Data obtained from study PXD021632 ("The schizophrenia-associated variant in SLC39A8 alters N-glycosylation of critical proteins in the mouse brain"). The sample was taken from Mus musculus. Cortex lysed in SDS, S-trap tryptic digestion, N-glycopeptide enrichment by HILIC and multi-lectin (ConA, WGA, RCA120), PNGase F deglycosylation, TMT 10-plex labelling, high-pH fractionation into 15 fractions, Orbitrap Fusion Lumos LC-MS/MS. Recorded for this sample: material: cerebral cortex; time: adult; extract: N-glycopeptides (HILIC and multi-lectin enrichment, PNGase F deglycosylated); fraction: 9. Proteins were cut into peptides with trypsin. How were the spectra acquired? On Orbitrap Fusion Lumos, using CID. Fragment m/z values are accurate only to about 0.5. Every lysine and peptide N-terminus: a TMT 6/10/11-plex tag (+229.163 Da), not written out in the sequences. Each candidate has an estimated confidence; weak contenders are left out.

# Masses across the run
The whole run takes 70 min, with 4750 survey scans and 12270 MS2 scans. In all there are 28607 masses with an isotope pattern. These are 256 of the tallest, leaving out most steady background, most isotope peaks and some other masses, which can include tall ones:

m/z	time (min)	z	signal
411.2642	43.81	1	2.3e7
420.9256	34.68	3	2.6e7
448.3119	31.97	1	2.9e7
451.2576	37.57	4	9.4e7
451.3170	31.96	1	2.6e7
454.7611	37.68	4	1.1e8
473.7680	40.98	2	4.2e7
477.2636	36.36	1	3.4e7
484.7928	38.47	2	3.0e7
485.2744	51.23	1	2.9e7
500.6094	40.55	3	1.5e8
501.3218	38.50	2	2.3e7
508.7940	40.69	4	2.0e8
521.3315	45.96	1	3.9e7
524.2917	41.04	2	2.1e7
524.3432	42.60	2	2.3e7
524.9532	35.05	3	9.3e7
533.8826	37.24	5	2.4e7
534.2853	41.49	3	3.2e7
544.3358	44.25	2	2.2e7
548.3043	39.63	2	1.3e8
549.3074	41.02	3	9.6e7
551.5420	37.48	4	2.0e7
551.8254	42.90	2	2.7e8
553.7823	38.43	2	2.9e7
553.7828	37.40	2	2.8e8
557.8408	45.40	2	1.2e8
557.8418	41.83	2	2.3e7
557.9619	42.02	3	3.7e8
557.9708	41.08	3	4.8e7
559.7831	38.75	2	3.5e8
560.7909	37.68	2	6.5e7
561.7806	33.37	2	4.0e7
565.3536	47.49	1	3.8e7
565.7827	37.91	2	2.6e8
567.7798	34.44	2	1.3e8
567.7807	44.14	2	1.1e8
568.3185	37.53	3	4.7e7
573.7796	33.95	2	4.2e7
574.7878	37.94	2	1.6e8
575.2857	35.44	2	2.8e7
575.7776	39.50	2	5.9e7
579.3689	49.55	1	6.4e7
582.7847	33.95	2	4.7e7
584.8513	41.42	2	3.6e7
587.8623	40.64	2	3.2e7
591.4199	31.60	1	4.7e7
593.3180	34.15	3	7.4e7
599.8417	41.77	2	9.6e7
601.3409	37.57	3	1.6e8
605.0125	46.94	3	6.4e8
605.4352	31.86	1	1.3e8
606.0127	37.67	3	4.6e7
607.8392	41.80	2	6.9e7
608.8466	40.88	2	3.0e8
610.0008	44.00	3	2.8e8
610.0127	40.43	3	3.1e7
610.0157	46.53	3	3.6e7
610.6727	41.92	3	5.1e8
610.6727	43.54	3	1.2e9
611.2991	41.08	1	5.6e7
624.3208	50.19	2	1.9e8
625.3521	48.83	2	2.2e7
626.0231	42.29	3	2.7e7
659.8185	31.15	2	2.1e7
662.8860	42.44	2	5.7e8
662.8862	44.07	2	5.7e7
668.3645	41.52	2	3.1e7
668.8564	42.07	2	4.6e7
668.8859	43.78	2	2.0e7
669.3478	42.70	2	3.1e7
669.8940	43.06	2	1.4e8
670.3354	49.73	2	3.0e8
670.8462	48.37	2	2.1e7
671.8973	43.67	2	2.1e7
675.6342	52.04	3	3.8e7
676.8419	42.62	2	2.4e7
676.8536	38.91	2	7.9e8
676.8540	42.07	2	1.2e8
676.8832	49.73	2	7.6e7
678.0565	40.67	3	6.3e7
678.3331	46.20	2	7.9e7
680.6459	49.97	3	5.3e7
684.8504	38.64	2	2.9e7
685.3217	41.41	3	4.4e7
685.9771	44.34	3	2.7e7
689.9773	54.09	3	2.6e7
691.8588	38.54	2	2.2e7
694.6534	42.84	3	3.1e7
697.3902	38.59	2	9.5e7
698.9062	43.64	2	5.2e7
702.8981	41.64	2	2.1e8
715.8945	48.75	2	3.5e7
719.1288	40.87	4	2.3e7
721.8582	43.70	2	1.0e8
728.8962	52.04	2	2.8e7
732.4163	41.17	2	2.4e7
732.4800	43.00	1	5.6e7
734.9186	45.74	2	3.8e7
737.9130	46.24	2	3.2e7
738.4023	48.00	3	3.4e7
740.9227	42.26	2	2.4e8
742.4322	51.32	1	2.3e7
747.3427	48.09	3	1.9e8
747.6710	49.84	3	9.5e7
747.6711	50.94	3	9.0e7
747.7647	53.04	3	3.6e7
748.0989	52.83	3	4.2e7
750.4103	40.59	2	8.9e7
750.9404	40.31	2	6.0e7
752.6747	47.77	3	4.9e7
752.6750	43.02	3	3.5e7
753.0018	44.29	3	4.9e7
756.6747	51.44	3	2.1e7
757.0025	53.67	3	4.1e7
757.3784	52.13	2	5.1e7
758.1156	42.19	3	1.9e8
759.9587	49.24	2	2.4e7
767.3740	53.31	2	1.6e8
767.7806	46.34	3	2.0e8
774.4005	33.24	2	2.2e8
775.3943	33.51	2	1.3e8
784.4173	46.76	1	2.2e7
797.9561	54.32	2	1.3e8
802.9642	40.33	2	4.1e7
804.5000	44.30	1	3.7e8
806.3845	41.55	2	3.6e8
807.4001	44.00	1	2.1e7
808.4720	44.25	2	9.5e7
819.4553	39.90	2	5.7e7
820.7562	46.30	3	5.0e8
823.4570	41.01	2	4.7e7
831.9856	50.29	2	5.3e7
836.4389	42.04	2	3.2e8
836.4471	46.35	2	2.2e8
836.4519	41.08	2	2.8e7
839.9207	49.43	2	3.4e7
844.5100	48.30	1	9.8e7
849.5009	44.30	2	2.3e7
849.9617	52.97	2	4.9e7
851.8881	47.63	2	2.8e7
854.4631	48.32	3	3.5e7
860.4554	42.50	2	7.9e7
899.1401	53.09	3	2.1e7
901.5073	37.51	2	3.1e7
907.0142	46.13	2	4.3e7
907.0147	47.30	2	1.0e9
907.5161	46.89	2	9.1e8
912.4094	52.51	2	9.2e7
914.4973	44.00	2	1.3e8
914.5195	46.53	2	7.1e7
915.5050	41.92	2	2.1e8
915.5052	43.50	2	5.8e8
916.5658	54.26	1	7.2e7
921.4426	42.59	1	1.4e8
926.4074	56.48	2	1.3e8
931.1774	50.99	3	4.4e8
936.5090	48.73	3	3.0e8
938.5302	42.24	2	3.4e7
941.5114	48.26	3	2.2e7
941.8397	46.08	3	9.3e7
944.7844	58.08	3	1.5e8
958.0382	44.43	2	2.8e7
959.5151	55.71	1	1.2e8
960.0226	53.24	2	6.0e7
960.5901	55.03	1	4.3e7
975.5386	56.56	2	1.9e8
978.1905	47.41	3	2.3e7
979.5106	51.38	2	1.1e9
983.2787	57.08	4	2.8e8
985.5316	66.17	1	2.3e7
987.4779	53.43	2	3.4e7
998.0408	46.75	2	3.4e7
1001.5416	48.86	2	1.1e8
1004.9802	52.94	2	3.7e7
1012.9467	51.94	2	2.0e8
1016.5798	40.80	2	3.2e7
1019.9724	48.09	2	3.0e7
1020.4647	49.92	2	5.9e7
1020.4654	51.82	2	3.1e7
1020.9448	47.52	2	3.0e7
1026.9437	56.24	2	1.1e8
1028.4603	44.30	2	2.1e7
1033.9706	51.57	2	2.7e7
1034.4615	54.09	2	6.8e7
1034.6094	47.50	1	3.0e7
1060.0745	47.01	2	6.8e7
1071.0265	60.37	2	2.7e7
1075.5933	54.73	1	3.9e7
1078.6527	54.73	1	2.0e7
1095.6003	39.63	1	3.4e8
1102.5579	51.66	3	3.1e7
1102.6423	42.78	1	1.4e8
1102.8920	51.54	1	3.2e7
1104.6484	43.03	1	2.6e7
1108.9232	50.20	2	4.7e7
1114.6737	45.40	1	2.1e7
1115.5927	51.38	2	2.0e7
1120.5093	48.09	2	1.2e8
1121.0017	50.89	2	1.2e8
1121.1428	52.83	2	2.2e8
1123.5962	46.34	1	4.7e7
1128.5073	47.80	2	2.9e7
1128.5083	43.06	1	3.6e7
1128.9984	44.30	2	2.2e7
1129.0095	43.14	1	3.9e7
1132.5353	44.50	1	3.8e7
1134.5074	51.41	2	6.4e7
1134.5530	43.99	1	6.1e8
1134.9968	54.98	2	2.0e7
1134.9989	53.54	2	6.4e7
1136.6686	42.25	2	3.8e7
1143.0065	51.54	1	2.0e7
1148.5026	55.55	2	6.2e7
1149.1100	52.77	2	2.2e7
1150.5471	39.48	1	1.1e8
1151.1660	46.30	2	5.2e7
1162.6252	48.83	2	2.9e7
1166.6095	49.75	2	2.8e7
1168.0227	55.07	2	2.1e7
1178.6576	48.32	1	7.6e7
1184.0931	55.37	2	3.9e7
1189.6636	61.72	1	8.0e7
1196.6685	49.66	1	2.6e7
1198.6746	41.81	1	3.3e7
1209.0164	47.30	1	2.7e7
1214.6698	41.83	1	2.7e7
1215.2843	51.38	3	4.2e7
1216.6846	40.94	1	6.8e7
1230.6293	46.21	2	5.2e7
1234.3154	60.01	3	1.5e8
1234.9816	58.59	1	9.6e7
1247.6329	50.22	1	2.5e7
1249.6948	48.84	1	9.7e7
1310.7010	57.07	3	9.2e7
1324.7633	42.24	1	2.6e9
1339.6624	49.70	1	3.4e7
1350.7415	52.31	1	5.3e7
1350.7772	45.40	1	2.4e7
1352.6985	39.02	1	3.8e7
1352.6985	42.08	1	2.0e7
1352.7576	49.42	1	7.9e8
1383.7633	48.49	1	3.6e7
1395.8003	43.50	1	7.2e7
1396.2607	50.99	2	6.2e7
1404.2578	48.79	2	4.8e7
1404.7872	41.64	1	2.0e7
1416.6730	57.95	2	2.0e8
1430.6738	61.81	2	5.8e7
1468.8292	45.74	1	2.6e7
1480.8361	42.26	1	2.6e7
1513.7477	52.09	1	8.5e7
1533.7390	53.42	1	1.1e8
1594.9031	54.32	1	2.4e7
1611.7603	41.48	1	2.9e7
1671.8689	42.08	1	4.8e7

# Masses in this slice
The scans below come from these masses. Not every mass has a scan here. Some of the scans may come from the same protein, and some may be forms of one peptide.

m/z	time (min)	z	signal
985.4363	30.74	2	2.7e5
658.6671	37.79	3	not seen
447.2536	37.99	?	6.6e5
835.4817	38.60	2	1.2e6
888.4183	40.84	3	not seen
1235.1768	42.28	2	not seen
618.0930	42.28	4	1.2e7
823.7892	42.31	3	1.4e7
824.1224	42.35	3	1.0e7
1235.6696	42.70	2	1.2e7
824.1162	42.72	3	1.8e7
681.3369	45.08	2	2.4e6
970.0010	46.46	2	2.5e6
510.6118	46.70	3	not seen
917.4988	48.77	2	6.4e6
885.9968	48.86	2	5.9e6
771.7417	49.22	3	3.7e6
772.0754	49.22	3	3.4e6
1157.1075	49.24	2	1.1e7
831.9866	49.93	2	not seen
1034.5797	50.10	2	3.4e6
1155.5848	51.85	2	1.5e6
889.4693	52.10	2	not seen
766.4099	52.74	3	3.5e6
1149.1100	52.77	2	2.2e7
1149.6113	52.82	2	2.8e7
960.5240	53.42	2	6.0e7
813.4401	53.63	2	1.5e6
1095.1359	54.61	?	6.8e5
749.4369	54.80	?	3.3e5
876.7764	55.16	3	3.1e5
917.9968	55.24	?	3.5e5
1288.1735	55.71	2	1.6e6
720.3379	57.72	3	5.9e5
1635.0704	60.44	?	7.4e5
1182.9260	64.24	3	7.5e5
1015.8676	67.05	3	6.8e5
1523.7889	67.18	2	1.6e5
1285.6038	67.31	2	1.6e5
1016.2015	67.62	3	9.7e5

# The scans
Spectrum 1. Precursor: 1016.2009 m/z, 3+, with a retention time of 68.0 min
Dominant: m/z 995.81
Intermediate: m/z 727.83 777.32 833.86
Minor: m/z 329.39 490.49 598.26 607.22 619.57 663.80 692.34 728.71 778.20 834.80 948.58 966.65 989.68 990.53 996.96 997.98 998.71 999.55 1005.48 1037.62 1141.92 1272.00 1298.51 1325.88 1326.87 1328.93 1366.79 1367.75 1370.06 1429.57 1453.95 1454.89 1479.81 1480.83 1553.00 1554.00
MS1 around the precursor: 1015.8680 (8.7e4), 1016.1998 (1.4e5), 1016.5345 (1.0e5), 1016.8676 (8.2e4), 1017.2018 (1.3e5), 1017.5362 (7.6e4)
Explained peaks:
- y(4), 490.49
- b(11) 2+, 692.34
- b(12) 2+ +A, 727.83
- b(13) 2+ +V, 777.32
- b(14) 2+ +I, 833.86
- b(17) 2+ +NNV, 997.98
- b(11)-NH3, 1366.79
- b(11)-NH3 iso1, 1367.75
Possible identities: {"VPIQ[Deamidated]SN[Deamidated]ETLLGAVINNVSEAM[Oxidation]ETLTR": "uncertain", "VPIQSN[Deamidated]ETLLGAVINNVSEAM[Oxidation]ETLTR isolated at M+1": "outside chance"}
Protein: Excitatory amino acid transporter 1 (Slc1a3, P56564)

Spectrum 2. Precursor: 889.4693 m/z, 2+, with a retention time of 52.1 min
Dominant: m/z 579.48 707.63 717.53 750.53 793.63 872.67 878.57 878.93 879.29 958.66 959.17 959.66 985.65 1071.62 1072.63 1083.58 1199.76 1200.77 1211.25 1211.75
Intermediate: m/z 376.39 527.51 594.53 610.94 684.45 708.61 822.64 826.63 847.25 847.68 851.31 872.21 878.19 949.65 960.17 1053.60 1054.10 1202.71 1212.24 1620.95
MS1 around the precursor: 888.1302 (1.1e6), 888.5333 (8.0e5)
Explained peaks:
- y(1) +K, 376.39
- y(3) +SM, 594.53
- y(4) +I, 707.63
- y(5) +N[Deamidated], 822.64
- y(6) +Y, 985.65
- y(8) +TI, 1199.76
- b(3) +YAD, 579.48
- b(5) +TI, 793.63
- b(7) +YN[Deamidated], 1071.62
- y(10)-H2O 2+, 684.45
- b(7)-H2O, 1053.60
- y(4) iso1, 708.61
- b(7) iso1, 1072.63
- y(8) iso1, 1200.77
Possible identities: {"YADTIYN[Deamidated]ISMK": "secure"}
Protein: Glutamate carboxypeptidase 2 (Folh1, O35409)

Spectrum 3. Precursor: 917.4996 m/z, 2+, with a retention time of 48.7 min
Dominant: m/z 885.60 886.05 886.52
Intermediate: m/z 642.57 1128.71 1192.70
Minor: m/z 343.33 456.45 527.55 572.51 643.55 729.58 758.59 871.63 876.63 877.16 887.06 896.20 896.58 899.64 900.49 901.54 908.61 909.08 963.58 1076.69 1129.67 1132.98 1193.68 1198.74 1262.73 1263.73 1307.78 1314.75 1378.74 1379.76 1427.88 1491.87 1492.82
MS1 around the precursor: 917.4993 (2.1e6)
Explained peaks:
- y(5), 572.51
- y(7) +GE, 758.59
- y(11), 1192.70
- b(1) +L, 343.33
- b(2) +L, 456.45
- b(4) +AN[Deamidated], 642.57
- b(5) +S, 729.58
- b(7) +SM[Oxidation], 963.58
- b(8) +L, 1076.69
- b(10) +GE, 1262.73
- b(4) iso1, 643.55
- y(11) iso1, 1193.68
- b(10) iso1, 1263.73
Possible identities: {"LLAN[Deamidated]SSM[Oxidation]LGEGQVLR": "probable"}
Protein: Seizure 6-like protein 2 (Sez6l2, Q4V9Z5)

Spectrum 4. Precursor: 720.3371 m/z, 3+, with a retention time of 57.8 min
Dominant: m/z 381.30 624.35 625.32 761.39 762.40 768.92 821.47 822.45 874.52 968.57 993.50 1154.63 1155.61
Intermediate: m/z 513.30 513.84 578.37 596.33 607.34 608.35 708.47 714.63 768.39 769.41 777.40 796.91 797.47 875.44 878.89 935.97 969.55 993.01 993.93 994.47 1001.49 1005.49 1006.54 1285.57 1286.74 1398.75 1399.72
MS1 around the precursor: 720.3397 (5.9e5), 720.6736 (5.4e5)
Explained peaks:
- y(5), 624.35
- y(6) +H, 761.39
- y(6) 2+, 381.30
- y(7) +L, 874.52
- y(8) +M, 1005.49
- y(10) 2+ +GE, 596.33
- b(3) +FN[Deamidated]D, 607.34
- b(4) +T, 708.47
- b(5) +L, 821.47
- b(6) +F, 968.57
- b(8) +GE, 1154.63
- b(9) +M, 1285.57
- b(10) +L, 1398.75
- b(12) 2+ +HG, 796.91
- b(13) 2+ +Y, 878.89
- b(15) 2+ +NN[Deamidated], 993.01
- precursor-H2O 3+, 714.63
- b(3) iso1, 608.35
- y(5) iso1, 625.32
- y(6) iso1, 762.40
- b(5) iso1, 822.45
- y(7) iso1, 875.44
- b(6) iso1, 969.55
- y(8) iso1, 1006.54
- b(8) iso1, 1155.61
Possible identities: {"FN[Deamidated]DTLFGEMLHGYNN[Deamidated]R": "uncertain", "FN[Deamidated]DTLFGEMLHGYN[Deamidated]NR": "uncertain"}
Too few site-determining ions to place the modification firmly.
Protein: Astrotactin-2 (Astn2, Q80Z10)

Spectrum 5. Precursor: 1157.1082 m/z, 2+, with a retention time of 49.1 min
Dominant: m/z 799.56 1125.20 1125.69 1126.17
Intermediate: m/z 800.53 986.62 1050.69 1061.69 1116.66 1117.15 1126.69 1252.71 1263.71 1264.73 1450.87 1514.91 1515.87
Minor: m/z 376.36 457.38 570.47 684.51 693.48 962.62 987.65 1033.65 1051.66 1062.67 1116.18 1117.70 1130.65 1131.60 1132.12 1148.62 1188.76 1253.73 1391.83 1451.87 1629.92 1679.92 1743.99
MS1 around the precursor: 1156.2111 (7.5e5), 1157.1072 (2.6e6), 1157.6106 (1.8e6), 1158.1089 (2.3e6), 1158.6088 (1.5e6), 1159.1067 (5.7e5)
Explained peaks:
- y(1) +K, 376.36
- y(4) +GM[Oxidation]I, 693.48
- y(7) +QTQ, 1050.69
- y(9) +SN[Deamidated], 1252.71
- y(11) +YV, 1514.91
- y(12) +D, 1629.92
- y(13) +N, 1743.99
- b(2) +NL, 457.38
- b(3) +I, 570.47
- b(4) +N, 684.51
- b(5) +D, 799.56
- b(6) +Y, 962.62
- b(7) +V, 1061.69
- b(9) +SN[Deamidated], 1263.71
- b(10) +Q, 1391.83
- b(8)-H2O, 1130.65
- b(8)-NH3, 1131.60
- b(5) iso1, 800.53
- y(7) iso1, 1051.66
- b(7) iso1, 1062.67
- y(9) iso1, 1253.73
- b(9) iso1, 1264.73
- y(11) iso1, 1515.87
Possible identities: {"NLINDYVSN[Deamidated]QTQGM[Oxidation]IK": "probable"}
Protein: Serine protease inhibitor A3K (Serpina3k, P07759)

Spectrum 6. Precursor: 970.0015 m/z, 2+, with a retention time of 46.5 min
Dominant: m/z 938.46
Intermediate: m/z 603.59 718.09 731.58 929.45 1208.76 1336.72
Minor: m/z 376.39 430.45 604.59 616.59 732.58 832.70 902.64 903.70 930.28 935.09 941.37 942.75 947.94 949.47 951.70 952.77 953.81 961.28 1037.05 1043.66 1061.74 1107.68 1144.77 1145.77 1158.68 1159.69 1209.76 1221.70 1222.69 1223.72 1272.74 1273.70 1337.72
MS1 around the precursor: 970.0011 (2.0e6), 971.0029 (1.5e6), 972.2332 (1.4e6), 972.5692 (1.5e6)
Explained peaks:
- y(1) +K, 376.39
- y(3) +NI, 603.59
- y(5) +NN[Deamidated], 832.70
- y(6) +A, 903.70
- y(9) +M[Oxidation]SA, 1208.76
- b(2) +SL, 430.45
- b(4) +WN[Deamidated], 731.58
- b(8), 1107.68
- b(9) +N, 1221.70
- b(10) +N[Deamidated], 1336.72
- precursor-H2O 2+, 961.28
- y(3) iso1, 604.59
- b(4) iso1, 732.58
- y(9) iso1, 1209.76
- b(10) iso1, 1337.72
Possible identities: {"SLWN[Deamidated]M[Oxidation]SAANN[Deamidated]NIK": "probable", "SLWN[Deamidated]M[Oxidation]SAAN[Deamidated]NNIK": "outside chance"}
Too few site-determining ions to place the modification firmly.
Protein: Oligodendrocyte-myelin glycoprotein (Omg, Q63912)

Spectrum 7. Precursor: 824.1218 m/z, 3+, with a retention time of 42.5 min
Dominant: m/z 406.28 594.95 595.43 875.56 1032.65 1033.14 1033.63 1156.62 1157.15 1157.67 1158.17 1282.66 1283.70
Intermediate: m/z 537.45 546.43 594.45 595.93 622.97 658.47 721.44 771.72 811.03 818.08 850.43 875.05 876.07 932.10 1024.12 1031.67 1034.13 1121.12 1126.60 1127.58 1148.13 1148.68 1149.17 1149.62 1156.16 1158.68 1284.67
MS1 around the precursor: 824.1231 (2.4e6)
Explained peaks:
- y(4), 406.28
- y(7) +ISN[Deamidated], 721.44
- y(8) +E, 850.43
- y(10) +FE, 1126.60
- y(12) +GV, 1282.66
- b(3) 2+ +KKE, 537.45
- b(4) 2+ +N[Deamidated], 594.95
- b(8) 2+, 811.03
- b(9) 2+ +E, 875.56
- b(10) 2+ +I, 932.10
- b(12) 2+ +SN[Deamidated], 1033.14
- b(15) 2+ +SSG, 1148.68
- b(12)-H2O 2+, 1024.12
- y(10) iso1, 1127.58
- y(12) iso1, 1283.70
Possible identities: {"KKEN[Deamidated]GVFEEISN[Deamidated]SSGR": "favoured", "KKENGVFEEISN[Deamidated]SSGR isolated at M+1": "outside chance"}
A deamidated peptide is hard to tell from a heavier isotope of the unmodified one.
Protein: Neuroplastin (Nptn, P97300)

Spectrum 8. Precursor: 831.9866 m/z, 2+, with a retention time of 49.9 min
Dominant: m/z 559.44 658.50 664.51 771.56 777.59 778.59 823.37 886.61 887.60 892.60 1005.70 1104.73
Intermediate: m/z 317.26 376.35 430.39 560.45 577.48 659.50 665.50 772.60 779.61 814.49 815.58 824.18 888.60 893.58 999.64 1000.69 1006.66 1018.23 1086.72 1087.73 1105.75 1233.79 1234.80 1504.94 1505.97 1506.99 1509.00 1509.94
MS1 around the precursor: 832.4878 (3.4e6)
Explained peaks:
- y(1) +K, 376.35
- y(3) +SN, 577.48
- y(4) +S, 664.51
- y(5) +L, 777.59
- y(6) +N[Deamidated], 892.60
- y(7) +L, 1005.70
- y(8) +V, 1104.73
- y(9) +E, 1233.79
- b(1) +S, 317.26
- b(2) +L, 430.39
- b(3) +E, 559.44
- b(4) +V, 658.50
- b(5) +L, 771.56
- b(6) +N[Deamidated], 886.61
- b(7) +L, 999.64
- b(8) +S, 1086.72
- precursor-H2O 2+, 823.37
- b(4) iso1, 659.50
- y(4) iso1, 665.50
- b(5) iso1, 772.60
- y(5) iso1, 778.59
- b(6) iso1, 887.60
- y(6) iso1, 893.58
- b(7) iso1, 1000.69
- y(7) iso1, 1006.66
- y(8) iso1, 1105.75
- y(9) iso1, 1234.80
Possible identities: {"SLEVLN[Deamidated]LSSNK": "secure"}
Protein: Oligodendrocyte-myelin glycoprotein (Omg, Q63912)

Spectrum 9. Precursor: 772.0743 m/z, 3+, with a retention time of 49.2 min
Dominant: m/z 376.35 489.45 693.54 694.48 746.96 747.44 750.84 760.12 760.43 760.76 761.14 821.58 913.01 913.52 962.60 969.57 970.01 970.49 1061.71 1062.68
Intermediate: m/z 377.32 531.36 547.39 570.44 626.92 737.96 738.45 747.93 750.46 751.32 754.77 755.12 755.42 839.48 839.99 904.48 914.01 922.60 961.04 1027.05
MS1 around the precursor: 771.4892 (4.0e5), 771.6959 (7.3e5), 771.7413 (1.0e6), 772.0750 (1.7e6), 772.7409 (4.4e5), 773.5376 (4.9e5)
Explained peaks:
- y(1) +K, 376.35
- y(2) +I, 489.45
- y(4) +GM[Oxidation], 693.54
- y(5) +Q, 821.58
- y(6) +T, 922.60
- y(9) 2+ +SN[Deamidated]Q, 626.92
- b(3) +NLI, 570.44
- b(6) +NDY, 962.60
- b(7) +V, 1061.71
- b(11) 2+, 746.96
- b(13) 2+ +QG, 839.48
- b(14) 2+ +M[Oxidation], 913.01
- b(15) 2+ +I, 969.57
- b(11)-H2O 2+, 737.96
- y(1) iso1, 377.32
- y(4) iso1, 694.48
- b(7) iso1, 1062.68
Possible identities: {"NLINDYVSN[Deamidated]QTQGM[Oxidation]IK isolated at M+1": "favoured", "NLINDYVSNQ[Deamidated]TQGM[Oxidation]IK isolated at M+1": "outside chance"}
Protein: Serine protease inhibitor A3K (Serpina3k, P07759)

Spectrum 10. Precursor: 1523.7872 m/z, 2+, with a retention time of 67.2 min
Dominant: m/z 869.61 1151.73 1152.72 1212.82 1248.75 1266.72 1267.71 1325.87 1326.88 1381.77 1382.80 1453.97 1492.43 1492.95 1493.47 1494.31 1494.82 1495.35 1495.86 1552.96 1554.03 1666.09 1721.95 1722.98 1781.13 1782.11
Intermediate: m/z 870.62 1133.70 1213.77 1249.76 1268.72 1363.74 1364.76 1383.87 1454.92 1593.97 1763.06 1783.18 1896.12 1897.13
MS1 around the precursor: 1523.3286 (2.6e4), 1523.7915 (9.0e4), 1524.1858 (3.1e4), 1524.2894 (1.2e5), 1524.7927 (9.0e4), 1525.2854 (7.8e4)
Explained peaks:
- y(10), 1152.72
- y(11) +N, 1266.72
- y(12) +N[Deamidated], 1381.77
- y(13) +I, 1494.82
- y(14) +V, 1593.97
- y(16) +GA, 1721.95
- b(6), 869.61
- b(9) +ETL, 1212.82
- b(10) +L, 1325.87
- b(12) +GA, 1453.97
- b(13) +V, 1552.96
- b(14) +I, 1666.09
- b(15) +N[Deamidated], 1781.13
- y(11)-H2O, 1248.75
- y(12)-H2O, 1363.74
- b(15)-H2O, 1763.06
- b(6) iso1, 870.62
- b(9) iso1, 1213.77
- y(11)-H2O iso1, 1249.76
- y(11) iso1, 1267.71
- b(10) iso1, 1326.88
- b(12) iso1, 1454.92
- b(13) iso1, 1554.03
- y(16) iso1, 1722.98
- b(15) iso1, 1782.11
Possible identities: {"VPIQSN[Deamidated]ETLLGAVIN[Deamidated]NVSEAM[Oxidation]ETLTR": "favoured", "VPIQ[Deamidated]SNETLLGAVIN[Deamidated]NVSEAM[Oxidation]ETLTR": "outside chance", "VPIQSN[Deamidated]ETLLGAVINN[Deamidated]VSEAM[Oxidation]ETLTR": "outside chance"}
Too few site-determining ions to place the modification firmly.
Protein: Excitatory amino acid transporter 1 (Slc1a3, P56564)

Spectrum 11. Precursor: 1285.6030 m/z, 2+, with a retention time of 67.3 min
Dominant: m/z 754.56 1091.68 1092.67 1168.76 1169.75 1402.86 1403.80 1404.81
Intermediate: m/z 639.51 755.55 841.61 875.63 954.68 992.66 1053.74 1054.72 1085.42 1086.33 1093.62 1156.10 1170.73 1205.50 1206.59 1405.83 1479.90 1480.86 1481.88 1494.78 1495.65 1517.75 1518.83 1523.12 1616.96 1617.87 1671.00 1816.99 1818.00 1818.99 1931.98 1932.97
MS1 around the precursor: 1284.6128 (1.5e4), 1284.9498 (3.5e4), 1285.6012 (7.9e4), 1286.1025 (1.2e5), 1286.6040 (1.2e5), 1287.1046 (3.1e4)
Explained peaks:
- y(6), 875.63
- y(8) +SE, 1091.68
- y(9) +D, 1206.59
- y(11) +PV, 1402.86
- y(12) +D, 1517.75
- y(13) +V, 1616.96
- y(15) +SI, 1816.99
- y(16) +D, 1931.98
- b(3) +FFN[Deamidated], 639.51
- b(4) +D, 754.56
- b(5) +S, 841.61
- b(6) +I, 954.68
- b(7) +V, 1053.74
- b(8) +D, 1168.76
- b(11) +PVD, 1479.90
- b(4) iso1, 755.55
- b(7) iso1, 1054.72
- y(8) iso1, 1092.67
- b(8) iso1, 1169.75
- y(11) iso1, 1403.80
- b(11) iso1, 1480.86
- y(12) iso1, 1518.83
- y(13) iso1, 1617.87
- y(15) iso1, 1818.00
- y(16) iso1, 1932.97
Possible identities: {"FFN[Deamidated]DSIVDPVDSEWFGFYR": "secure"}
Protein: Palmitoyl-protein thioesterase 1 (Ppt1, O88531)

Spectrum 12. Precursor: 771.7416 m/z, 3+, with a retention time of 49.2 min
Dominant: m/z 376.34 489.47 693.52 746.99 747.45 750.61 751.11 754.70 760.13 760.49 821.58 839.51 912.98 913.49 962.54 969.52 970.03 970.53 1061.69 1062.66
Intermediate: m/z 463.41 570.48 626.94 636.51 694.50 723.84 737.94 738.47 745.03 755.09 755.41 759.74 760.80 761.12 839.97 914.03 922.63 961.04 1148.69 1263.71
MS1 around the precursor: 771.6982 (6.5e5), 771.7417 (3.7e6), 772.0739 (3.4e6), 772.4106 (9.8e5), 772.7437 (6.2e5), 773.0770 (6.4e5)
The same neutral mass as scan 5, at another charge and at about the same time. Shared peaks include scan 5's b(3), b(6), b(7), b(9), y(1) and y(4).
Explained peaks:
- y(1) +K, 376.34
- y(2) +I, 489.47
- y(3) +M[Oxidation], 636.51
- y(4) +G, 693.52
- y(5) +Q, 821.58
- y(6) +T, 922.63
- y(9) 2+ +SN[Deamidated]Q, 626.94
- b(3) +NLI, 570.48
- b(6) +NDY, 962.54
- b(7) +V, 1061.69
- b(8) +S, 1148.69
- b(9) +N[Deamidated], 1263.71
- b(11) 2+ +QT, 746.99
- b(13) 2+ +QG, 839.51
- b(14) 2+ +M[Oxidation], 912.98
- b(15) 2+ +I, 969.52
- b(11)-H2O 2+, 737.94
- y(4) iso1, 694.50
- b(7) iso1, 1062.66
Possible identities: {"NLINDYVSN[Deamidated]QTQGM[Oxidation]IK": "probable", "NLINDYVSNQ[Deamidated]TQGM[Oxidation]IK": "outside chance"}
Too few site-determining ions to place the modification firmly.
Protein: Serine protease inhibitor A3K (Serpina3k, P07759)

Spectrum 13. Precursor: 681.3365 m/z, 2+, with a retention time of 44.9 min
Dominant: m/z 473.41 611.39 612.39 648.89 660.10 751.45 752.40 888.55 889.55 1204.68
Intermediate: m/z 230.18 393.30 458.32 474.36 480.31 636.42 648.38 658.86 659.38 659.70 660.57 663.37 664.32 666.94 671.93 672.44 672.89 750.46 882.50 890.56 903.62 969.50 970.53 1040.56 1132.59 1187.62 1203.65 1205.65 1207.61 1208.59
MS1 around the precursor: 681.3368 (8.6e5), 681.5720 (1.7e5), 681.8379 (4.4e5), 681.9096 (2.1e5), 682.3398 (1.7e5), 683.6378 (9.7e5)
Explained peaks:
- y(5), 611.39
- y(9), 969.50
- b(1) +Y, 393.30
- b(4) +SGV, 636.42
- b(5) +N[Deamidated], 751.45
- b(8) +MTG, 1040.56
- b(9) +F, 1187.62
- y(4) or b(2), 480.31
- y(8) or b(6), 882.50
- precursor-H2O 2+, 672.44
- y(5) iso1, 612.39
- b(5) iso1, 752.40
- y(9) iso1, 970.53
Possible identities: {"YSGVN[Deamidated]MTGFR": "secure"}
Protein: Glutamate receptor ionotropic, kainate 2 (Grik2, P39087) (or a close relative)

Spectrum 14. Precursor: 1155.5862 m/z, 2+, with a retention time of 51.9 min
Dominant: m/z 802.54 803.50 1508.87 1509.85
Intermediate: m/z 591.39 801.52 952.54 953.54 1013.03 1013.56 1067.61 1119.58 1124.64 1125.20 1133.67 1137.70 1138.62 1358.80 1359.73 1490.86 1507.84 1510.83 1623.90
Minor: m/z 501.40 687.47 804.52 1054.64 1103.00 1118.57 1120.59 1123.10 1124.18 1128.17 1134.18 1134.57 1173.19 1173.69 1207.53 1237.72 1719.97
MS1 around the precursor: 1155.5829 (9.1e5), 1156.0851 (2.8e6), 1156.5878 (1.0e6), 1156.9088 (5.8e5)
Explained peaks:
- y(3) +SQK, 591.39
- y(6) +MTE, 952.54
- y(7) +N[Deamidated], 1067.61
- y(9) +GL, 1237.72
- y(12) +PSS, 1508.87
- y(13) +D, 1623.90
- b(3) +IGT, 501.40
- b(4) +W, 687.47
- b(5) +D, 802.54
- b(11), 1358.80
- b(14) +MTE, 1719.97
- y(12)-H2O, 1490.86
- y(6) iso1, 953.54
- b(11) iso1, 1359.73
- y(12) iso1, 1509.85
Possible identities: {"IGTWDPSSGLN[Deamidated]MTESQK": "probable"}
Protein: Glutamate receptor ionotropic, kainate 2 (Grik2, P39087)

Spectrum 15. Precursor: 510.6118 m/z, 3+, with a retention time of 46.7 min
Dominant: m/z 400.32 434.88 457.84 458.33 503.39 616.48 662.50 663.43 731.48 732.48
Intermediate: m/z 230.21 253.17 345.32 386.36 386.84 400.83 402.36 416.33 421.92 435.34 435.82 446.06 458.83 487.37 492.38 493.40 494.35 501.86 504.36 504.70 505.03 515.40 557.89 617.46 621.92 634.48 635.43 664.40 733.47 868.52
Explained peaks:
- y(3) +NLR, 402.36
- y(4) +T, 503.39
- y(5) +L, 616.48
- y(6) +N[Deamidated], 731.48
- y(7) +H, 868.52
- y(7) 2+, 434.88
- y(9) 2+ +VF, 557.89
- b(2) +GE, 416.33
- b(3) +V, 515.40
- b(4) +F, 662.50
- b(5) 2+ +H, 400.32
- b(6) 2+ +N[Deamidated], 457.84
- b(9) 2+ +LTN, 621.92
- a(3), 487.37
- a(4), 634.48
- precursor-H2O 3+, 504.70
- y(4) iso1, 504.36
- y(5) iso1, 617.46
- b(4) iso1, 663.43
- y(6) iso1, 732.48
Possible identities: {"GEVFHN[Deamidated]LTNLR": "secure"}
Protein: SLIT and NTRK-like protein 4 (Slitrk4, Q810B8)

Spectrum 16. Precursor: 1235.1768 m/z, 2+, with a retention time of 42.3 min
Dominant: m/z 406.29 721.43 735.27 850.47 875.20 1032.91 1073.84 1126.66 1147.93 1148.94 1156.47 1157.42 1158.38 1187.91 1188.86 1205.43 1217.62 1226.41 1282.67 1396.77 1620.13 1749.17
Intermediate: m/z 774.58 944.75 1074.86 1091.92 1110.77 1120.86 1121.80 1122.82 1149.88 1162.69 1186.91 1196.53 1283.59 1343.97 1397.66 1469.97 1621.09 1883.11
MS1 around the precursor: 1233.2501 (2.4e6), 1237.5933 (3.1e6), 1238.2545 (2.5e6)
Explained peaks:
- y(4), 406.29
- y(7) +ISN[Deamidated], 721.43
- y(8) +E, 850.47
- y(10) +FE, 1126.66
- y(12) +GV, 1282.67
- y(13) +N, 1396.77
- y(15) +KE, 1883.11
- b(2) +KK, 944.75
- b(3) +E, 1073.84
- b(4) +N, 1187.91
- b(6) +GV, 1343.97
- b(8) +FE, 1620.13
- b(9) +E, 1749.17
- b(9) 2+, 875.20
- b(12) 2+ +ISN[Deamidated], 1032.91
- precursor-H2O 2+, 1226.41
- b(3) iso1, 1074.86
- b(4) iso1, 1188.86
- y(12) iso1, 1283.59
- y(13) iso1, 1397.66
- b(8) iso1, 1621.09
Possible identities: {"KKENGVFEEISN[Deamidated]SSGR": "secure"}
Protein: Neuroplastin (Nptn, P97300)

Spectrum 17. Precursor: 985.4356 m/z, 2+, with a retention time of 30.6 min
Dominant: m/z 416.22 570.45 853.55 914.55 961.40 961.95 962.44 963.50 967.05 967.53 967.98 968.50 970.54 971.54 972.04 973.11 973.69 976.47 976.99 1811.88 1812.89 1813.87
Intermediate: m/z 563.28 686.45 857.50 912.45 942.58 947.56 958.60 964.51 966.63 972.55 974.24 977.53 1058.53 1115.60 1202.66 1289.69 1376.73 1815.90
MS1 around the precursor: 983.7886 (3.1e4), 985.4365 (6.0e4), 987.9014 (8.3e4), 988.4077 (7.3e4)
Explained peaks:
- y(10), 912.45
- b(8), 686.45
- b(11) +GGG, 857.50
- b(12) +G, 914.55
- b(13) +G, 971.54
- b(14) +S, 1058.53
- b(15) +G, 1115.60
- b(16) +S, 1202.66
- b(17) +S, 1289.69
- b(18) +S, 1376.73
- precursor-H2O 2+, 976.47
Possible identities: {"GGGGGGGGGGGGGSGSSSGSSTSR": "probable"}
Protein: Phosphatidylinositol 4-kinase alpha (Pi4ka, E9Q3L2)

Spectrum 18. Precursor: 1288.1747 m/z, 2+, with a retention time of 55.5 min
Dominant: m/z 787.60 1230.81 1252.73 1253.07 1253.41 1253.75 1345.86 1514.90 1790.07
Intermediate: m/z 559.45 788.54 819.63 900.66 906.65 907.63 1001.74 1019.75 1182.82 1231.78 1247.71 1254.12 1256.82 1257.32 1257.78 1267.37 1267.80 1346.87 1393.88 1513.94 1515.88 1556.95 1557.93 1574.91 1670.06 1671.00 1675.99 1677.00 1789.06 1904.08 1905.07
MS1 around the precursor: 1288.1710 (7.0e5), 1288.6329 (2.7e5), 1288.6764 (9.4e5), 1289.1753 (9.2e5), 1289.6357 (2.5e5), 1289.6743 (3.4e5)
Explained peaks:
- y(6), 819.63
- y(7) +S, 906.65
- y(8) +L, 1019.75
- y(9) +Y, 1182.82
- y(10) +Y, 1345.86
- y(12) +ND, 1574.91
- y(13) +T, 1675.99
- y(14) +L, 1789.06
- y(15) +N[Deamidated], 1904.08
- b(3) +TVE, 559.45
- b(5) +IN[Deamidated], 787.60
- b(6) +L, 900.66
- b(7) +T, 1001.74
- b(9) +ND, 1230.81
- b(10) +Y, 1393.88
- b(11) +Y, 1556.95
- b(12) +L, 1670.06
- b(5) iso1, 788.54
- y(7) iso1, 907.63
- b(9) iso1, 1231.78
- y(10) iso1, 1346.87
- b(12) iso1, 1671.00
- y(13) iso1, 1677.00
- y(14) iso1, 1790.07
- y(15) iso1, 1905.07
Possible identities: {"TVEIN[Deamidated]LTNDYYLSGGLSEK": "secure"}
Protein: Receptor-type tyrosine-protein phosphatase zeta (Ptprz1, B9EKR1)

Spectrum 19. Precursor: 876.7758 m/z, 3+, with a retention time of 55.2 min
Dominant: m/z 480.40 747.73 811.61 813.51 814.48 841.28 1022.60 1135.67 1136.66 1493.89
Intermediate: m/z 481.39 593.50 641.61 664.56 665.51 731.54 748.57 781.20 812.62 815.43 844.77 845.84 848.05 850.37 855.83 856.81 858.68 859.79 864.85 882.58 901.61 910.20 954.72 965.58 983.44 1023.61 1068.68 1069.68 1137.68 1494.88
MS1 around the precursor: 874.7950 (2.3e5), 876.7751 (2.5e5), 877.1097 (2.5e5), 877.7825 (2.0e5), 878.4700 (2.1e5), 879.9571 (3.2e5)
Explained peaks:
- y(4), 480.40
- y(5) +L, 593.50
- y(6) +A, 664.56
- y(7) +F, 811.61
- y(8) +A, 882.58
- y(10) +DA, 1068.68
- y(12) 2+ +NV, 641.61
- y(14) +PD, 1493.89
- y(14) 2+, 747.73
- b(5), 731.54
- b(7) +FS, 965.58
- b(8) +G, 1022.60
- b(9) +I, 1135.67
- b(13) 2+, 781.20
- b(17) 2+, 983.44
- y(4) iso1, 481.39
- y(6) iso1, 665.51
- y(7) iso1, 812.62
- b(8) iso1, 1023.61
- y(10) iso1, 1069.68
- b(9) iso1, 1136.66
- y(14) iso1, 1494.88
Possible identities: {"N[Deamidated]ISEGFSGIPDNVDAAFALPAHR": "probable"}
Protein: Vitronectin (Vtn, P29788)

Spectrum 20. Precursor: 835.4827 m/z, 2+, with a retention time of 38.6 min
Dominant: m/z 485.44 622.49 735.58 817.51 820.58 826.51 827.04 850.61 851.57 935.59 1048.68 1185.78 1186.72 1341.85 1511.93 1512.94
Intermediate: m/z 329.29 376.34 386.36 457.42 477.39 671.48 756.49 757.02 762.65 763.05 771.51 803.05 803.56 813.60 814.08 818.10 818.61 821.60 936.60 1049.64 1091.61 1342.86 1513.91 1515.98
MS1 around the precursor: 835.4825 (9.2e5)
Explained peaks:
- y(1) +K, 376.34
- y(2) +T, 477.39
- y(5) +NTQ, 820.58
- y(6) +N[Deamidated], 935.59
- y(7) +I, 1048.68
- y(8) +H, 1185.78
- y(10) +GV, 1341.85
- y(10) 2+, 671.48
- b(1) +V, 329.29
- b(2) +G, 386.36
- b(3) +V, 485.44
- b(4) +H, 622.49
- b(5) +I, 735.58
- b(6) +N[Deamidated], 850.61
- y(5)-NH3, 803.56
- a(3), 457.42
- precursor-H2O 2+, 826.51
- y(5) iso1, 821.60
- b(6) iso1, 851.57
- y(6) iso1, 936.60
- y(7) iso1, 1049.64
- y(8) iso1, 1186.72
- y(10) iso1, 1342.86
Possible identities: {"VGVHIN[Deamidated]NTQTK": "secure"}
Protein: Contactin associated protein-like 2 (Cntnap2, E9QNF7)

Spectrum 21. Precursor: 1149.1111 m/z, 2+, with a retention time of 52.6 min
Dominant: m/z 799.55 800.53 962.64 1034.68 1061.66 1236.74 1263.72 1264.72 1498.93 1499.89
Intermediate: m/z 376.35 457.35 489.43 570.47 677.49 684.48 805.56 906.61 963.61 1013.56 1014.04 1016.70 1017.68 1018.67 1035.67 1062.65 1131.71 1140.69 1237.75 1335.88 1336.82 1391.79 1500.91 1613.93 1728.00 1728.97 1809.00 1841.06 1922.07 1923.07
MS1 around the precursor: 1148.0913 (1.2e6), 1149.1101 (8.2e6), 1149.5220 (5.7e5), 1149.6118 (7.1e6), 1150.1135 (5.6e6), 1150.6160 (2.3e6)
Against scan 5, the neutral mass is about 15.99 Da lighter. Shared peaks include scan 5's b(3), b(4), b(5), b(6), b(7), b(9), b(10) and y(1). Shifted by that mass: scan 5's y(4) to 677.49, y(7) to 1034.68, y(9) to 1236.74, y(11) to 1498.93, y(12) to 1613.93.
Explained peaks:
- y(1) +K, 376.35
- y(2) +I, 489.43
- y(4) +GM, 677.49
- y(5) +Q, 805.56
- y(6) +T, 906.61
- y(7) +Q, 1034.68
- y(9) +SN[Deamidated], 1236.74
- y(10) +V, 1335.88
- y(11) +Y, 1498.93
- y(12) +D, 1613.93
- y(13) +N, 1728.00
- y(14) +I, 1841.06
- b(2) +NL, 457.35
- b(3) +I, 570.47
- b(4) +N, 684.48
- b(5) +D, 799.55
- b(6) +Y, 962.64
- b(7) +V, 1061.66
- b(9) +SN[Deamidated], 1263.72
- b(10) +Q, 1391.79
- b(14), 1809.00
- b(15) +I, 1922.07
- y(7)-H2O, 1016.70
- y(7)-NH3, 1017.68
- b(8)-NH3 or y(8)-H2O, 1131.71
- b(5) iso1, 800.53
- b(6) iso1, 963.61
- y(7)-NH3 iso1, 1018.67
- y(7) iso1, 1035.67
- b(7) iso1, 1062.65
- y(9) iso1, 1237.75
- b(9) iso1, 1264.72
- y(10) iso1, 1336.82
- y(11) iso1, 1499.89
- y(13) iso1, 1728.97
- b(15) iso1, 1923.07
Possible identities: {"NLINDYVSN[Deamidated]QTQGMIK": "secure"}
Protein: Serine protease inhibitor A3K (Serpina3k, P07759)

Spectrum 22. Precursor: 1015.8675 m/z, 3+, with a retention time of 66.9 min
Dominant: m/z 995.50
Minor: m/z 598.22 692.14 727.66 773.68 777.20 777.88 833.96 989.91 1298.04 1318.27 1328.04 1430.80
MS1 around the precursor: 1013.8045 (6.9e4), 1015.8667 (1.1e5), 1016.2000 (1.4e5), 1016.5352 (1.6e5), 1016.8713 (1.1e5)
Explained peaks: no ion series assigned
Possible identities: {"VPIQSN[Deamidated]ETLLGAVINNVSEAM[Oxidation]ETLTR": "outside chance", "VPIQ[Deamidated]SNETLLGAVINNVSEAM[Oxidation]ETLTR": "outside chance", "VPIQSNETLLGAVIN[Deamidated]NVSEAM[Oxidation]ETLTR": "outside chance", "VPIQSNETLLGAVINN[Deamidated]VSEAM[Oxidation]ETLTR": "outside chance"}
Too few site-determining ions to place the modification firmly.
Protein: Excitatory amino acid transporter 1 (Slc1a3, P56564), if the peptide is right

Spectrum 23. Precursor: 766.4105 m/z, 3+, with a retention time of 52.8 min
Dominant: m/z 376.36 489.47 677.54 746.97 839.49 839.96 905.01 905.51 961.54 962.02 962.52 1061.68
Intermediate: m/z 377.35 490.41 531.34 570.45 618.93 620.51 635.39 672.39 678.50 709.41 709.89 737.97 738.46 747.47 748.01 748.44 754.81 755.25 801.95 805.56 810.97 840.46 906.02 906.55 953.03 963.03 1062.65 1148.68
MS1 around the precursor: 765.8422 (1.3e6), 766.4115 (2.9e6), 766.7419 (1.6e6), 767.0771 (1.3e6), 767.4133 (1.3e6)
The same neutral mass as scan 21, at another charge and at about the same time. The peaks in common include scan 21's b(3), b(7), y(1), y(2), y(4) and y(5).
Explained peaks:
- y(1) +K, 376.36
- y(2) +I, 489.47
- y(3) +M, 620.51
- y(4) +G, 677.54
- y(5) +Q, 805.56
- y(9) 2+, 618.93
- b(3) +NLI, 570.45
- b(7), 1061.68
- b(7) 2+, 531.34
- b(8) +S, 1148.68
- b(11) 2+ +N[Deamidated]QT, 746.97
- b(12) 2+ +Q, 810.97
- b(13) 2+ +G, 839.49
- b(14) 2+ +M, 905.01
- b(15) 2+ +I, 961.54
- b(11)-H2O 2+, 737.97
- b(12)-H2O 2+, 801.95
- y(1) iso1, 377.35
- y(2) iso1, 490.41
- y(4) iso1, 678.50
- b(7) iso1, 1062.65
Possible identities: {"NLINDYVSN[Deamidated]QTQGMIK": "favoured", "NLINDYVSNQ[Deamidated]TQGMIK": "outside chance"}
Too few site-determining ions to place the modification firmly.
Protein: Serine protease inhibitor A3K (Serpina3k, P07759)

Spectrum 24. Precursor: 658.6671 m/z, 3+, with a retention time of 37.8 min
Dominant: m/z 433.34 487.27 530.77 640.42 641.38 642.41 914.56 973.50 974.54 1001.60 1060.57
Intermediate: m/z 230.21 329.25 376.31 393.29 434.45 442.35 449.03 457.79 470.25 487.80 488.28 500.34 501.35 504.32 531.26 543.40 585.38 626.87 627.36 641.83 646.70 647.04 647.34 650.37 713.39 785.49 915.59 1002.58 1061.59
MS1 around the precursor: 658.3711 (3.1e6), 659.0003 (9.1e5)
Explained peaks:
- y(4), 470.25
- y(5) +N[Deamidated], 585.38
- y(6) +Q, 713.39
- y(8) +PY, 973.50
- y(8) 2+, 487.27
- y(9) +S, 1060.57
- y(9) 2+, 530.77
- b(1) +V, 329.25
- b(2) +L, 442.35
- b(3) +T, 543.40
- b(5) +NQ, 785.49
- b(5) 2+, 393.29
- b(6) +E, 914.56
- b(7) +S, 1001.60
- b(7) 2+, 501.35
- y(11)-H2O 2+, 650.37
- b(4)-NH3, 640.42
- b(6) iso1, 915.59
- y(8) iso1, 974.54
- b(7) iso1, 1002.58
- y(9) iso1, 1061.59
Possible identities: {"VLTNQESPYQN[Deamidated]HTGR": "probable"}
Protein: Complement C1q subcomponent subunit A (C1qa, P98086)

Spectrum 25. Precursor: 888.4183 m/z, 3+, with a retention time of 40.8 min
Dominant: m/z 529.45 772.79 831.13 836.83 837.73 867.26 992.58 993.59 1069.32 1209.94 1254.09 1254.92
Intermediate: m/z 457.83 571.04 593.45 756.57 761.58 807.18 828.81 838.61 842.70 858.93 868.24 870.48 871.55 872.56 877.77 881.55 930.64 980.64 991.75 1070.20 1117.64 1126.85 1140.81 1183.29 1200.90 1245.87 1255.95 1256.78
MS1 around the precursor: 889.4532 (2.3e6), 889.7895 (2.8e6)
Explained peaks:
- y(7), 881.55
- y(8) +V, 980.64
- y(9) +H, 1117.64
- y(13) 2+, 761.58
- y(15) 2+ +PN, 867.26
- b(7), 930.64
- b(17) 2+, 991.75
Possible identities: {"SDVPNTSPNSTSQ[Deamidated]HVAEFETER isolated at M+1": "outside chance", "SDVPNTSPN[Deamidated]STSQHVAEFETER isolated at M+1": "outside chance"}
Protein: Receptor-type tyrosine-protein phosphatase zeta (Ptprz1, B9EKR1), if the peptide is right

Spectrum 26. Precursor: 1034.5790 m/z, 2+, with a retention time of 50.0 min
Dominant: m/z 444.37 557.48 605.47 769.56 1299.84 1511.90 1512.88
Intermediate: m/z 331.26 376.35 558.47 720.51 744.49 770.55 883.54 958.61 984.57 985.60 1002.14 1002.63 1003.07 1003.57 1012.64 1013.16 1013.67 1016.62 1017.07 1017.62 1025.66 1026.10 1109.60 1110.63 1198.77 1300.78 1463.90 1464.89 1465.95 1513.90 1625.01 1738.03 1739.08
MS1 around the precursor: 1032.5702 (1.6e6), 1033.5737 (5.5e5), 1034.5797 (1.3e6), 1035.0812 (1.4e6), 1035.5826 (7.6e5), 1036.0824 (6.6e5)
Explained peaks:
- y(1) +K, 376.35
- y(3) +TQ, 605.47
- y(4) +D, 720.51
- y(5) +Y, 883.54
- y(6) +T, 984.57
- y(8) +TL, 1198.77
- y(9) +T, 1299.84
- y(11) +PN[Deamidated], 1511.90
- y(12) +L, 1625.01
- y(13) +L, 1738.03
- b(1) +T, 331.26
- b(2) +L, 444.37
- b(3) +L, 557.48
- b(5) +PN[Deamidated], 769.56
- b(11), 1463.90
- precursor-H2O 2+, 1025.66
- b(3) iso1, 558.47
- b(5) iso1, 770.55
- y(6) iso1, 985.60
- y(9) iso1, 1300.78
- b(11) iso1, 1464.89
- y(11) iso1, 1512.88
- y(13) iso1, 1739.08
Possible identities: {"TLLPN[Deamidated]TTLTYDTQK": "secure"}
Protein: Glutamate receptor ionotropic, kainate 2 (Grik2, P39087)

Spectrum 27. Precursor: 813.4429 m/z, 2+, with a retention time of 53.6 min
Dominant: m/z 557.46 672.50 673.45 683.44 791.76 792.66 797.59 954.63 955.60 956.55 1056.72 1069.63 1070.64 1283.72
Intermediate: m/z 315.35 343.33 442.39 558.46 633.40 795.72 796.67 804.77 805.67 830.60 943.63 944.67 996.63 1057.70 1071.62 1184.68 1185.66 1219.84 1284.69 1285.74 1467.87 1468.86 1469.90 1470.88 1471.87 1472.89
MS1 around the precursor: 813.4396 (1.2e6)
Explained peaks:
- y(5), 683.44
- y(6) +L, 796.67
- y(8) +GT, 954.63
- y(9) +N[Deamidated], 1069.63
- y(10) +D, 1184.68
- y(11) +V, 1283.72
- b(1) +L, 343.33
- b(2) +V, 442.39
- b(3) +D, 557.46
- b(4) +N[Deamidated], 672.50
- b(6) +GT, 830.60
- b(7) +L, 943.63
- b(8) +L, 1056.72
- b(9) +Y, 1219.84
- y(11)-H2O 2+, 633.40
- a(1), 315.35
- precursor-H2O 2+, 804.77
- b(3) iso1, 558.46
- b(4) iso1, 673.45
- b(7) iso1, 944.67
- y(8) iso1, 955.60
- b(8) iso1, 1057.70
- y(9) iso1, 1070.64
- y(10) iso1, 1185.66
- y(11) iso1, 1284.69
Possible identities: {"LVDN[Deamidated]GTLLYTMR": "secure"}
Protein: Gamma-aminobutyric acid receptor subunit alpha-3 (Gabra3, P26049)

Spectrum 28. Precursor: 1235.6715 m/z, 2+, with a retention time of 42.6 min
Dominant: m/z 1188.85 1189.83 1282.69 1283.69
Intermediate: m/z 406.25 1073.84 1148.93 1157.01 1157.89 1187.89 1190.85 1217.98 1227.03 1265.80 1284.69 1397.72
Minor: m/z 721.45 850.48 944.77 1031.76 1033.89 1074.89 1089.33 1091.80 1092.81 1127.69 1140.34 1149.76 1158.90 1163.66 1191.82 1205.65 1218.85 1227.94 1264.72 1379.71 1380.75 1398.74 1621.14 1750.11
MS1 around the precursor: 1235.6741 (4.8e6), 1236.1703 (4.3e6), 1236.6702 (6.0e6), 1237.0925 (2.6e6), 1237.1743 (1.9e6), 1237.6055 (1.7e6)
Against scan 16, this peptide measures about 0.99 Da heavier. The peaks in common include that scan's b(2), b(3), y(4), y(7), y(8) and y(12).
Explained peaks:
- y(4), 406.25
- y(7) +ISN[Deamidated], 721.45
- y(8) +E, 850.48
- y(12), 1282.69
- y(13) +N[Deamidated], 1397.72
- b(2) +KK, 944.77
- b(3) +E, 1073.84
- b(4) +N[Deamidated], 1188.85
- b(8), 1621.14
- b(9) +E, 1750.11
- y(12)-H2O, 1264.72
- y(13)-H2O, 1379.71
- a(5), 1217.98
- precursor-H2O 2+, 1227.03
- b(3) iso1, 1074.89
- b(4) iso1, 1189.83
- y(12) iso1, 1283.69
- y(13) iso1, 1398.74
Possible identities: {"KKEN[Deamidated]GVFEEISN[Deamidated]SSGR": "probable"}
Protein: Neuroplastin (Nptn, P97300)

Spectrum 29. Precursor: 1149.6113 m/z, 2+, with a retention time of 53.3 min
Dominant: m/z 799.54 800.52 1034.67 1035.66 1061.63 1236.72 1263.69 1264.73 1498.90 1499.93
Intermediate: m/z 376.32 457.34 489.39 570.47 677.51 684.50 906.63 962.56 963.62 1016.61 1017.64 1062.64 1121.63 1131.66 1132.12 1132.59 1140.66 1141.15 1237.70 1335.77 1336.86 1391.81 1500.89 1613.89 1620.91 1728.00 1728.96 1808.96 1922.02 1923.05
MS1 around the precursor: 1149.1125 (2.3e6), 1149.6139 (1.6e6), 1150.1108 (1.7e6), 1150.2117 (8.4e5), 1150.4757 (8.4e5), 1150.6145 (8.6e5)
Explained peaks:
- y(1) +K, 376.32
- y(2) +I, 489.39
- y(4) +GM, 677.51
- y(6) +TQ, 906.63
- y(7) +Q, 1034.67
- y(9) +SN[Deamidated], 1236.72
- y(10) +V, 1335.77
- y(11) +Y, 1498.90
- y(12) +D, 1613.89
- y(13) +N, 1728.00
- b(2) +NL, 457.34
- b(3) +I, 570.47
- b(4) +N, 684.50
- b(5) +D, 799.54
- b(6) +Y, 962.56
- b(7) +V, 1061.63
- b(9) +SN[Deamidated], 1263.69
- b(10) +Q, 1391.81
- b(12) +TQ, 1620.91
- b(14) +GM, 1808.96
- b(15) +I, 1922.02
- y(7)-H2O, 1016.61
- y(7)-NH3, 1017.64
- y(8)-NH3, 1132.59
- b(8)-NH3 or y(8)-H2O, 1131.66
- b(5) iso1, 800.52
- b(6) iso1, 963.62
- y(7) iso1, 1035.66
- b(7) iso1, 1062.64
- y(9) iso1, 1237.70
- b(9) iso1, 1264.73
- y(10) iso1, 1336.86
- y(11) iso1, 1499.93
- y(13) iso1, 1728.96
- b(15) iso1, 1923.05
Possible identities: {"NLINDYVSN[Deamidated]QTQGMIK isolated at M+1": "probable"}
Protein: Serine protease inhibitor A3K (Serpina3k, P07759)

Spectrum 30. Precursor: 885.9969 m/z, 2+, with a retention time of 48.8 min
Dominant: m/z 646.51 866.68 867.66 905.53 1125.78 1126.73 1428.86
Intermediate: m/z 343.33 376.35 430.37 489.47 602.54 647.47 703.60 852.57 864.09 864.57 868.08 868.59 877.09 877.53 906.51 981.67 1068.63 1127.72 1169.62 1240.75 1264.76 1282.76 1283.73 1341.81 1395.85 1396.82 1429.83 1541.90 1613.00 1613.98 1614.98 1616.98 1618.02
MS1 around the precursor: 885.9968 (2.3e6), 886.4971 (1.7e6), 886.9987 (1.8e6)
Explained peaks:
- y(1) +K, 376.35
- y(2) +L, 489.47
- y(3) +L, 602.54
- y(4) +T, 703.60
- y(5) +Y, 866.68
- y(6) +N[Deamidated], 981.67
- y(8) +GS, 1125.78
- y(9) +D, 1240.75
- y(10) +T, 1341.81
- y(11) +S, 1428.86
- b(1) +I, 343.33
- b(2) +S, 430.37
- b(4) +TD, 646.51
- b(7) +GSN[Deamidated], 905.53
- b(9) +YT, 1169.62
- b(10) +L, 1282.76
- b(11) +L, 1395.85
- b(10)-H2O, 1264.76
- b(8) or y(7), 1068.63
- precursor-H2O 2+, 877.09
- b(4) iso1, 647.47
- y(5) iso1, 867.66
- b(7) iso1, 906.51
- y(8) iso1, 1126.73
- b(10) iso1, 1283.73
- b(11) iso1, 1396.82
- y(11) iso1, 1429.83
Possible identities: {"ISTDGSN[Deamidated]YTLLK": "secure"}
Protein: Low-density lipoprotein receptor-related protein 1B (Lrp1b, Q9JI18)

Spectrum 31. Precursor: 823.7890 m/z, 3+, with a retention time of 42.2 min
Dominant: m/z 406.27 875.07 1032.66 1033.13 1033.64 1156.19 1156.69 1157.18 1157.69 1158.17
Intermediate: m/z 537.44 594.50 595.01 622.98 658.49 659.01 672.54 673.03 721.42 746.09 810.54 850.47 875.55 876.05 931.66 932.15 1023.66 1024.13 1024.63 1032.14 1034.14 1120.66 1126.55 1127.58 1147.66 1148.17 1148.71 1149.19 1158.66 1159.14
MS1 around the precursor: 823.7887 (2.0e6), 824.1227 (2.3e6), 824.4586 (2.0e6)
The same neutral mass as scan 16, at another charge and at about the same time. The peaks in common include scan 16's b(9) 2+, b(12) 2+, y(4), y(7), y(8) and y(10).
Explained peaks:
- y(4), 406.27
- y(7) +ISN[Deamidated], 721.42
- y(8) +E, 850.47
- y(10) +FE, 1126.55
- b(3) 2+ +KKE, 537.44
- b(4) 2+ +N, 594.50
- b(6) 2+ +GV, 672.54
- b(7) 2+ +F, 746.09
- b(8) 2+ +E, 810.54
- b(9) 2+ +E, 875.07
- b(10) 2+ +I, 931.66
- b(12) 2+ +SN[Deamidated], 1032.66
- b(15) 2+ +SSG, 1148.17
- b(12)-H2O 2+, 1023.66
- y(10) iso1, 1127.58
Possible identities: {"KKENGVFEEISN[Deamidated]SSGR": "secure"}
Protein: Neuroplastin (Nptn, P97300)

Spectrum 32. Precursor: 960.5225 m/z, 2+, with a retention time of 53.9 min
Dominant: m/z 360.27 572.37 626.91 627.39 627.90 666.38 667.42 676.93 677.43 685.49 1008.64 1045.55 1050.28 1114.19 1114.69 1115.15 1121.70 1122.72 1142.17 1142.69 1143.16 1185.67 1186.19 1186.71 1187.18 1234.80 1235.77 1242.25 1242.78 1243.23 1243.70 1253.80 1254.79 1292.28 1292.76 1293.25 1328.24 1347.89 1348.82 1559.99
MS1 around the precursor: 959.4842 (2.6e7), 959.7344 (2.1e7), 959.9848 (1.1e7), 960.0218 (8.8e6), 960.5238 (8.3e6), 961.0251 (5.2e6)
Explained peaks: no ion series assigned
Possible identities: unidentified

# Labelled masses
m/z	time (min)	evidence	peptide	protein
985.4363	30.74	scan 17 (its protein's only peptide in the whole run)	GGGGGGGGGGGGGSGSSSGSSTSR	Pi4ka (rests on one peptide)
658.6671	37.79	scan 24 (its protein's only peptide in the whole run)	VLTNQESPYQN[Deamidated]HTGR	C1qa (rests on one peptide)
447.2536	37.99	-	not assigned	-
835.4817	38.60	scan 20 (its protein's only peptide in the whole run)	VGVHIN[Deamidated]NTQTK	Cntnap2 (rests on one peptide)
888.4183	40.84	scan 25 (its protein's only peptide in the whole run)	SDVPNTSPNSTSQ[Deamidated]HVAEFETER isolated at M+1 (only a guess)	Ptprz1, if the peptide is right (rests on one peptide)
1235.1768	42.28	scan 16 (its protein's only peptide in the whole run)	KKENGVFEEISN[Deamidated]SSGR	Nptn (rests on one peptide)
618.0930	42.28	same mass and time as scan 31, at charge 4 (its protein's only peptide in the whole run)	KKENGVFEEISN[Deamidated]SSGR	Nptn (rests on one peptide)
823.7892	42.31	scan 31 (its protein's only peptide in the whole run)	KKENGVFEEISN[Deamidated]SSGR	Nptn (rests on one peptide)
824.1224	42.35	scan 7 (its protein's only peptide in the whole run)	KKEN[Deamidated]GVFEEISN[Deamidated]SSGR (uncertain)	Nptn (rests on one peptide)
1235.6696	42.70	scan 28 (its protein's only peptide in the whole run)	KKEN[Deamidated]GVFEEISN[Deamidated]SSGR	Nptn (rests on one peptide)
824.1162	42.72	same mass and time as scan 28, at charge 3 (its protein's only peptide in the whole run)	KKEN[Deamidated]GVFEEISN[Deamidated]SSGR	Nptn (rests on one peptide)
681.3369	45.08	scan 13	YSGVN[Deamidated]MTGFR	Grik2 (or a close relative)
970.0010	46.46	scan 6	SLWN[Deamidated]M[Oxidation]SAANN[Deamidated]NIK (site uncertain)	Omg
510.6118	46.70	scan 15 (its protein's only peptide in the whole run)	GEVFHN[Deamidated]LTNLR	Slitrk4 (rests on one peptide)
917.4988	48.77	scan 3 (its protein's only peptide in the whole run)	LLAN[Deamidated]SSM[Oxidation]LGEGQVLR	Sez6l2 (rests on one peptide)
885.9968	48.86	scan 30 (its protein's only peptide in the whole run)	ISTDGSN[Deamidated]YTLLK	Lrp1b (rests on one peptide)
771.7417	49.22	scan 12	NLINDYVSN[Deamidated]QTQGM[Oxidation]IK (site uncertain)	Serpina3k
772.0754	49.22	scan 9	NLINDYVSN[Deamidated]QTQGM[Oxidation]IK isolated at M+1 (uncertain)	Serpina3k
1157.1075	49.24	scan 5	NLINDYVSN[Deamidated]QTQGM[Oxidation]IK	Serpina3k
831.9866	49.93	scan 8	SLEVLN[Deamidated]LSSNK	Omg
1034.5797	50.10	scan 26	TLLPN[Deamidated]TTLTYDTQK	Grik2
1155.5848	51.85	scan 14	IGTWDPSSGLN[Deamidated]MTESQK	Grik2
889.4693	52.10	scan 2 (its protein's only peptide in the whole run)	YADTIYN[Deamidated]ISMK	Folh1 (rests on one peptide)
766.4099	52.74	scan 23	NLINDYVSN[Deamidated]QTQGMIK (site uncertain)	Serpina3k
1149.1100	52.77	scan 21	NLINDYVSN[Deamidated]QTQGMIK	Serpina3k
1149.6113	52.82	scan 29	NLINDYVSN[Deamidated]QTQGMIK isolated at M+1	Serpina3k
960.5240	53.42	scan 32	not assigned	-
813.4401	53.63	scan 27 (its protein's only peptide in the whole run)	LVDN[Deamidated]GTLLYTMR	Gabra3 (rests on one peptide)
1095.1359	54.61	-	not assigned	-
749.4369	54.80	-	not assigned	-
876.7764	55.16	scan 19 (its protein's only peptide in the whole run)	N[Deamidated]ISEGFSGIPDNVDAAFALPAHR	Vtn (rests on one peptide)
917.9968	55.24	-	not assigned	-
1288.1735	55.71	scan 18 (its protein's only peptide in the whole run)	TVEIN[Deamidated]LTNDYYLSGGLSEK	Ptprz1 (rests on one peptide)
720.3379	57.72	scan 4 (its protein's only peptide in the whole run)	FN[Deamidated]DTLFGEMLHGYNN[Deamidated]R (site uncertain)	Astn2 (rests on one peptide)
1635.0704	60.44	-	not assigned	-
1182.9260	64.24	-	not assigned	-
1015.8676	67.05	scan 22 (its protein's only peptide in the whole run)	VPIQSN[Deamidated]ETLLGAVINNVSEAM[Oxidation]ETLTR (only a guess)	Slc1a3, if the peptide is right (rests on one peptide)
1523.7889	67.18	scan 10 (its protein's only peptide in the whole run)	VPIQSN[Deamidated]ETLLGAVIN[Deamidated]NVSEAM[Oxidation]ETLTR (site uncertain)	Slc1a3 (rests on one peptide)
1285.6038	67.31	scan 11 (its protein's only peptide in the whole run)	FFN[Deamidated]DSIVDPVDSEWFGFYR	Ppt1 (rests on one peptide)
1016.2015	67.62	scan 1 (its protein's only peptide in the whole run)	VPIQ[Deamidated]SN[Deamidated]ETLLGAVINNVSEAM[Oxidation]ETLTR (modification uncertain)	Slc1a3 (rests on one peptide)

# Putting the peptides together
- Scans 6 and 8: 2 peptides of Oligodendrocyte-myelin glycoprotein (Omg, Q63912). These scans cover residues 100-112 and 147-157 of its 440 residues.
- Scans 13, 14 and 26: 3 peptides of Glutamate receptor ionotropic, kainate 2 (Grik2, P39087). These scans cover residues 69-82, 271-280 and 402-418 of its 908 residues. 1 of the peptides could also come from a close relative.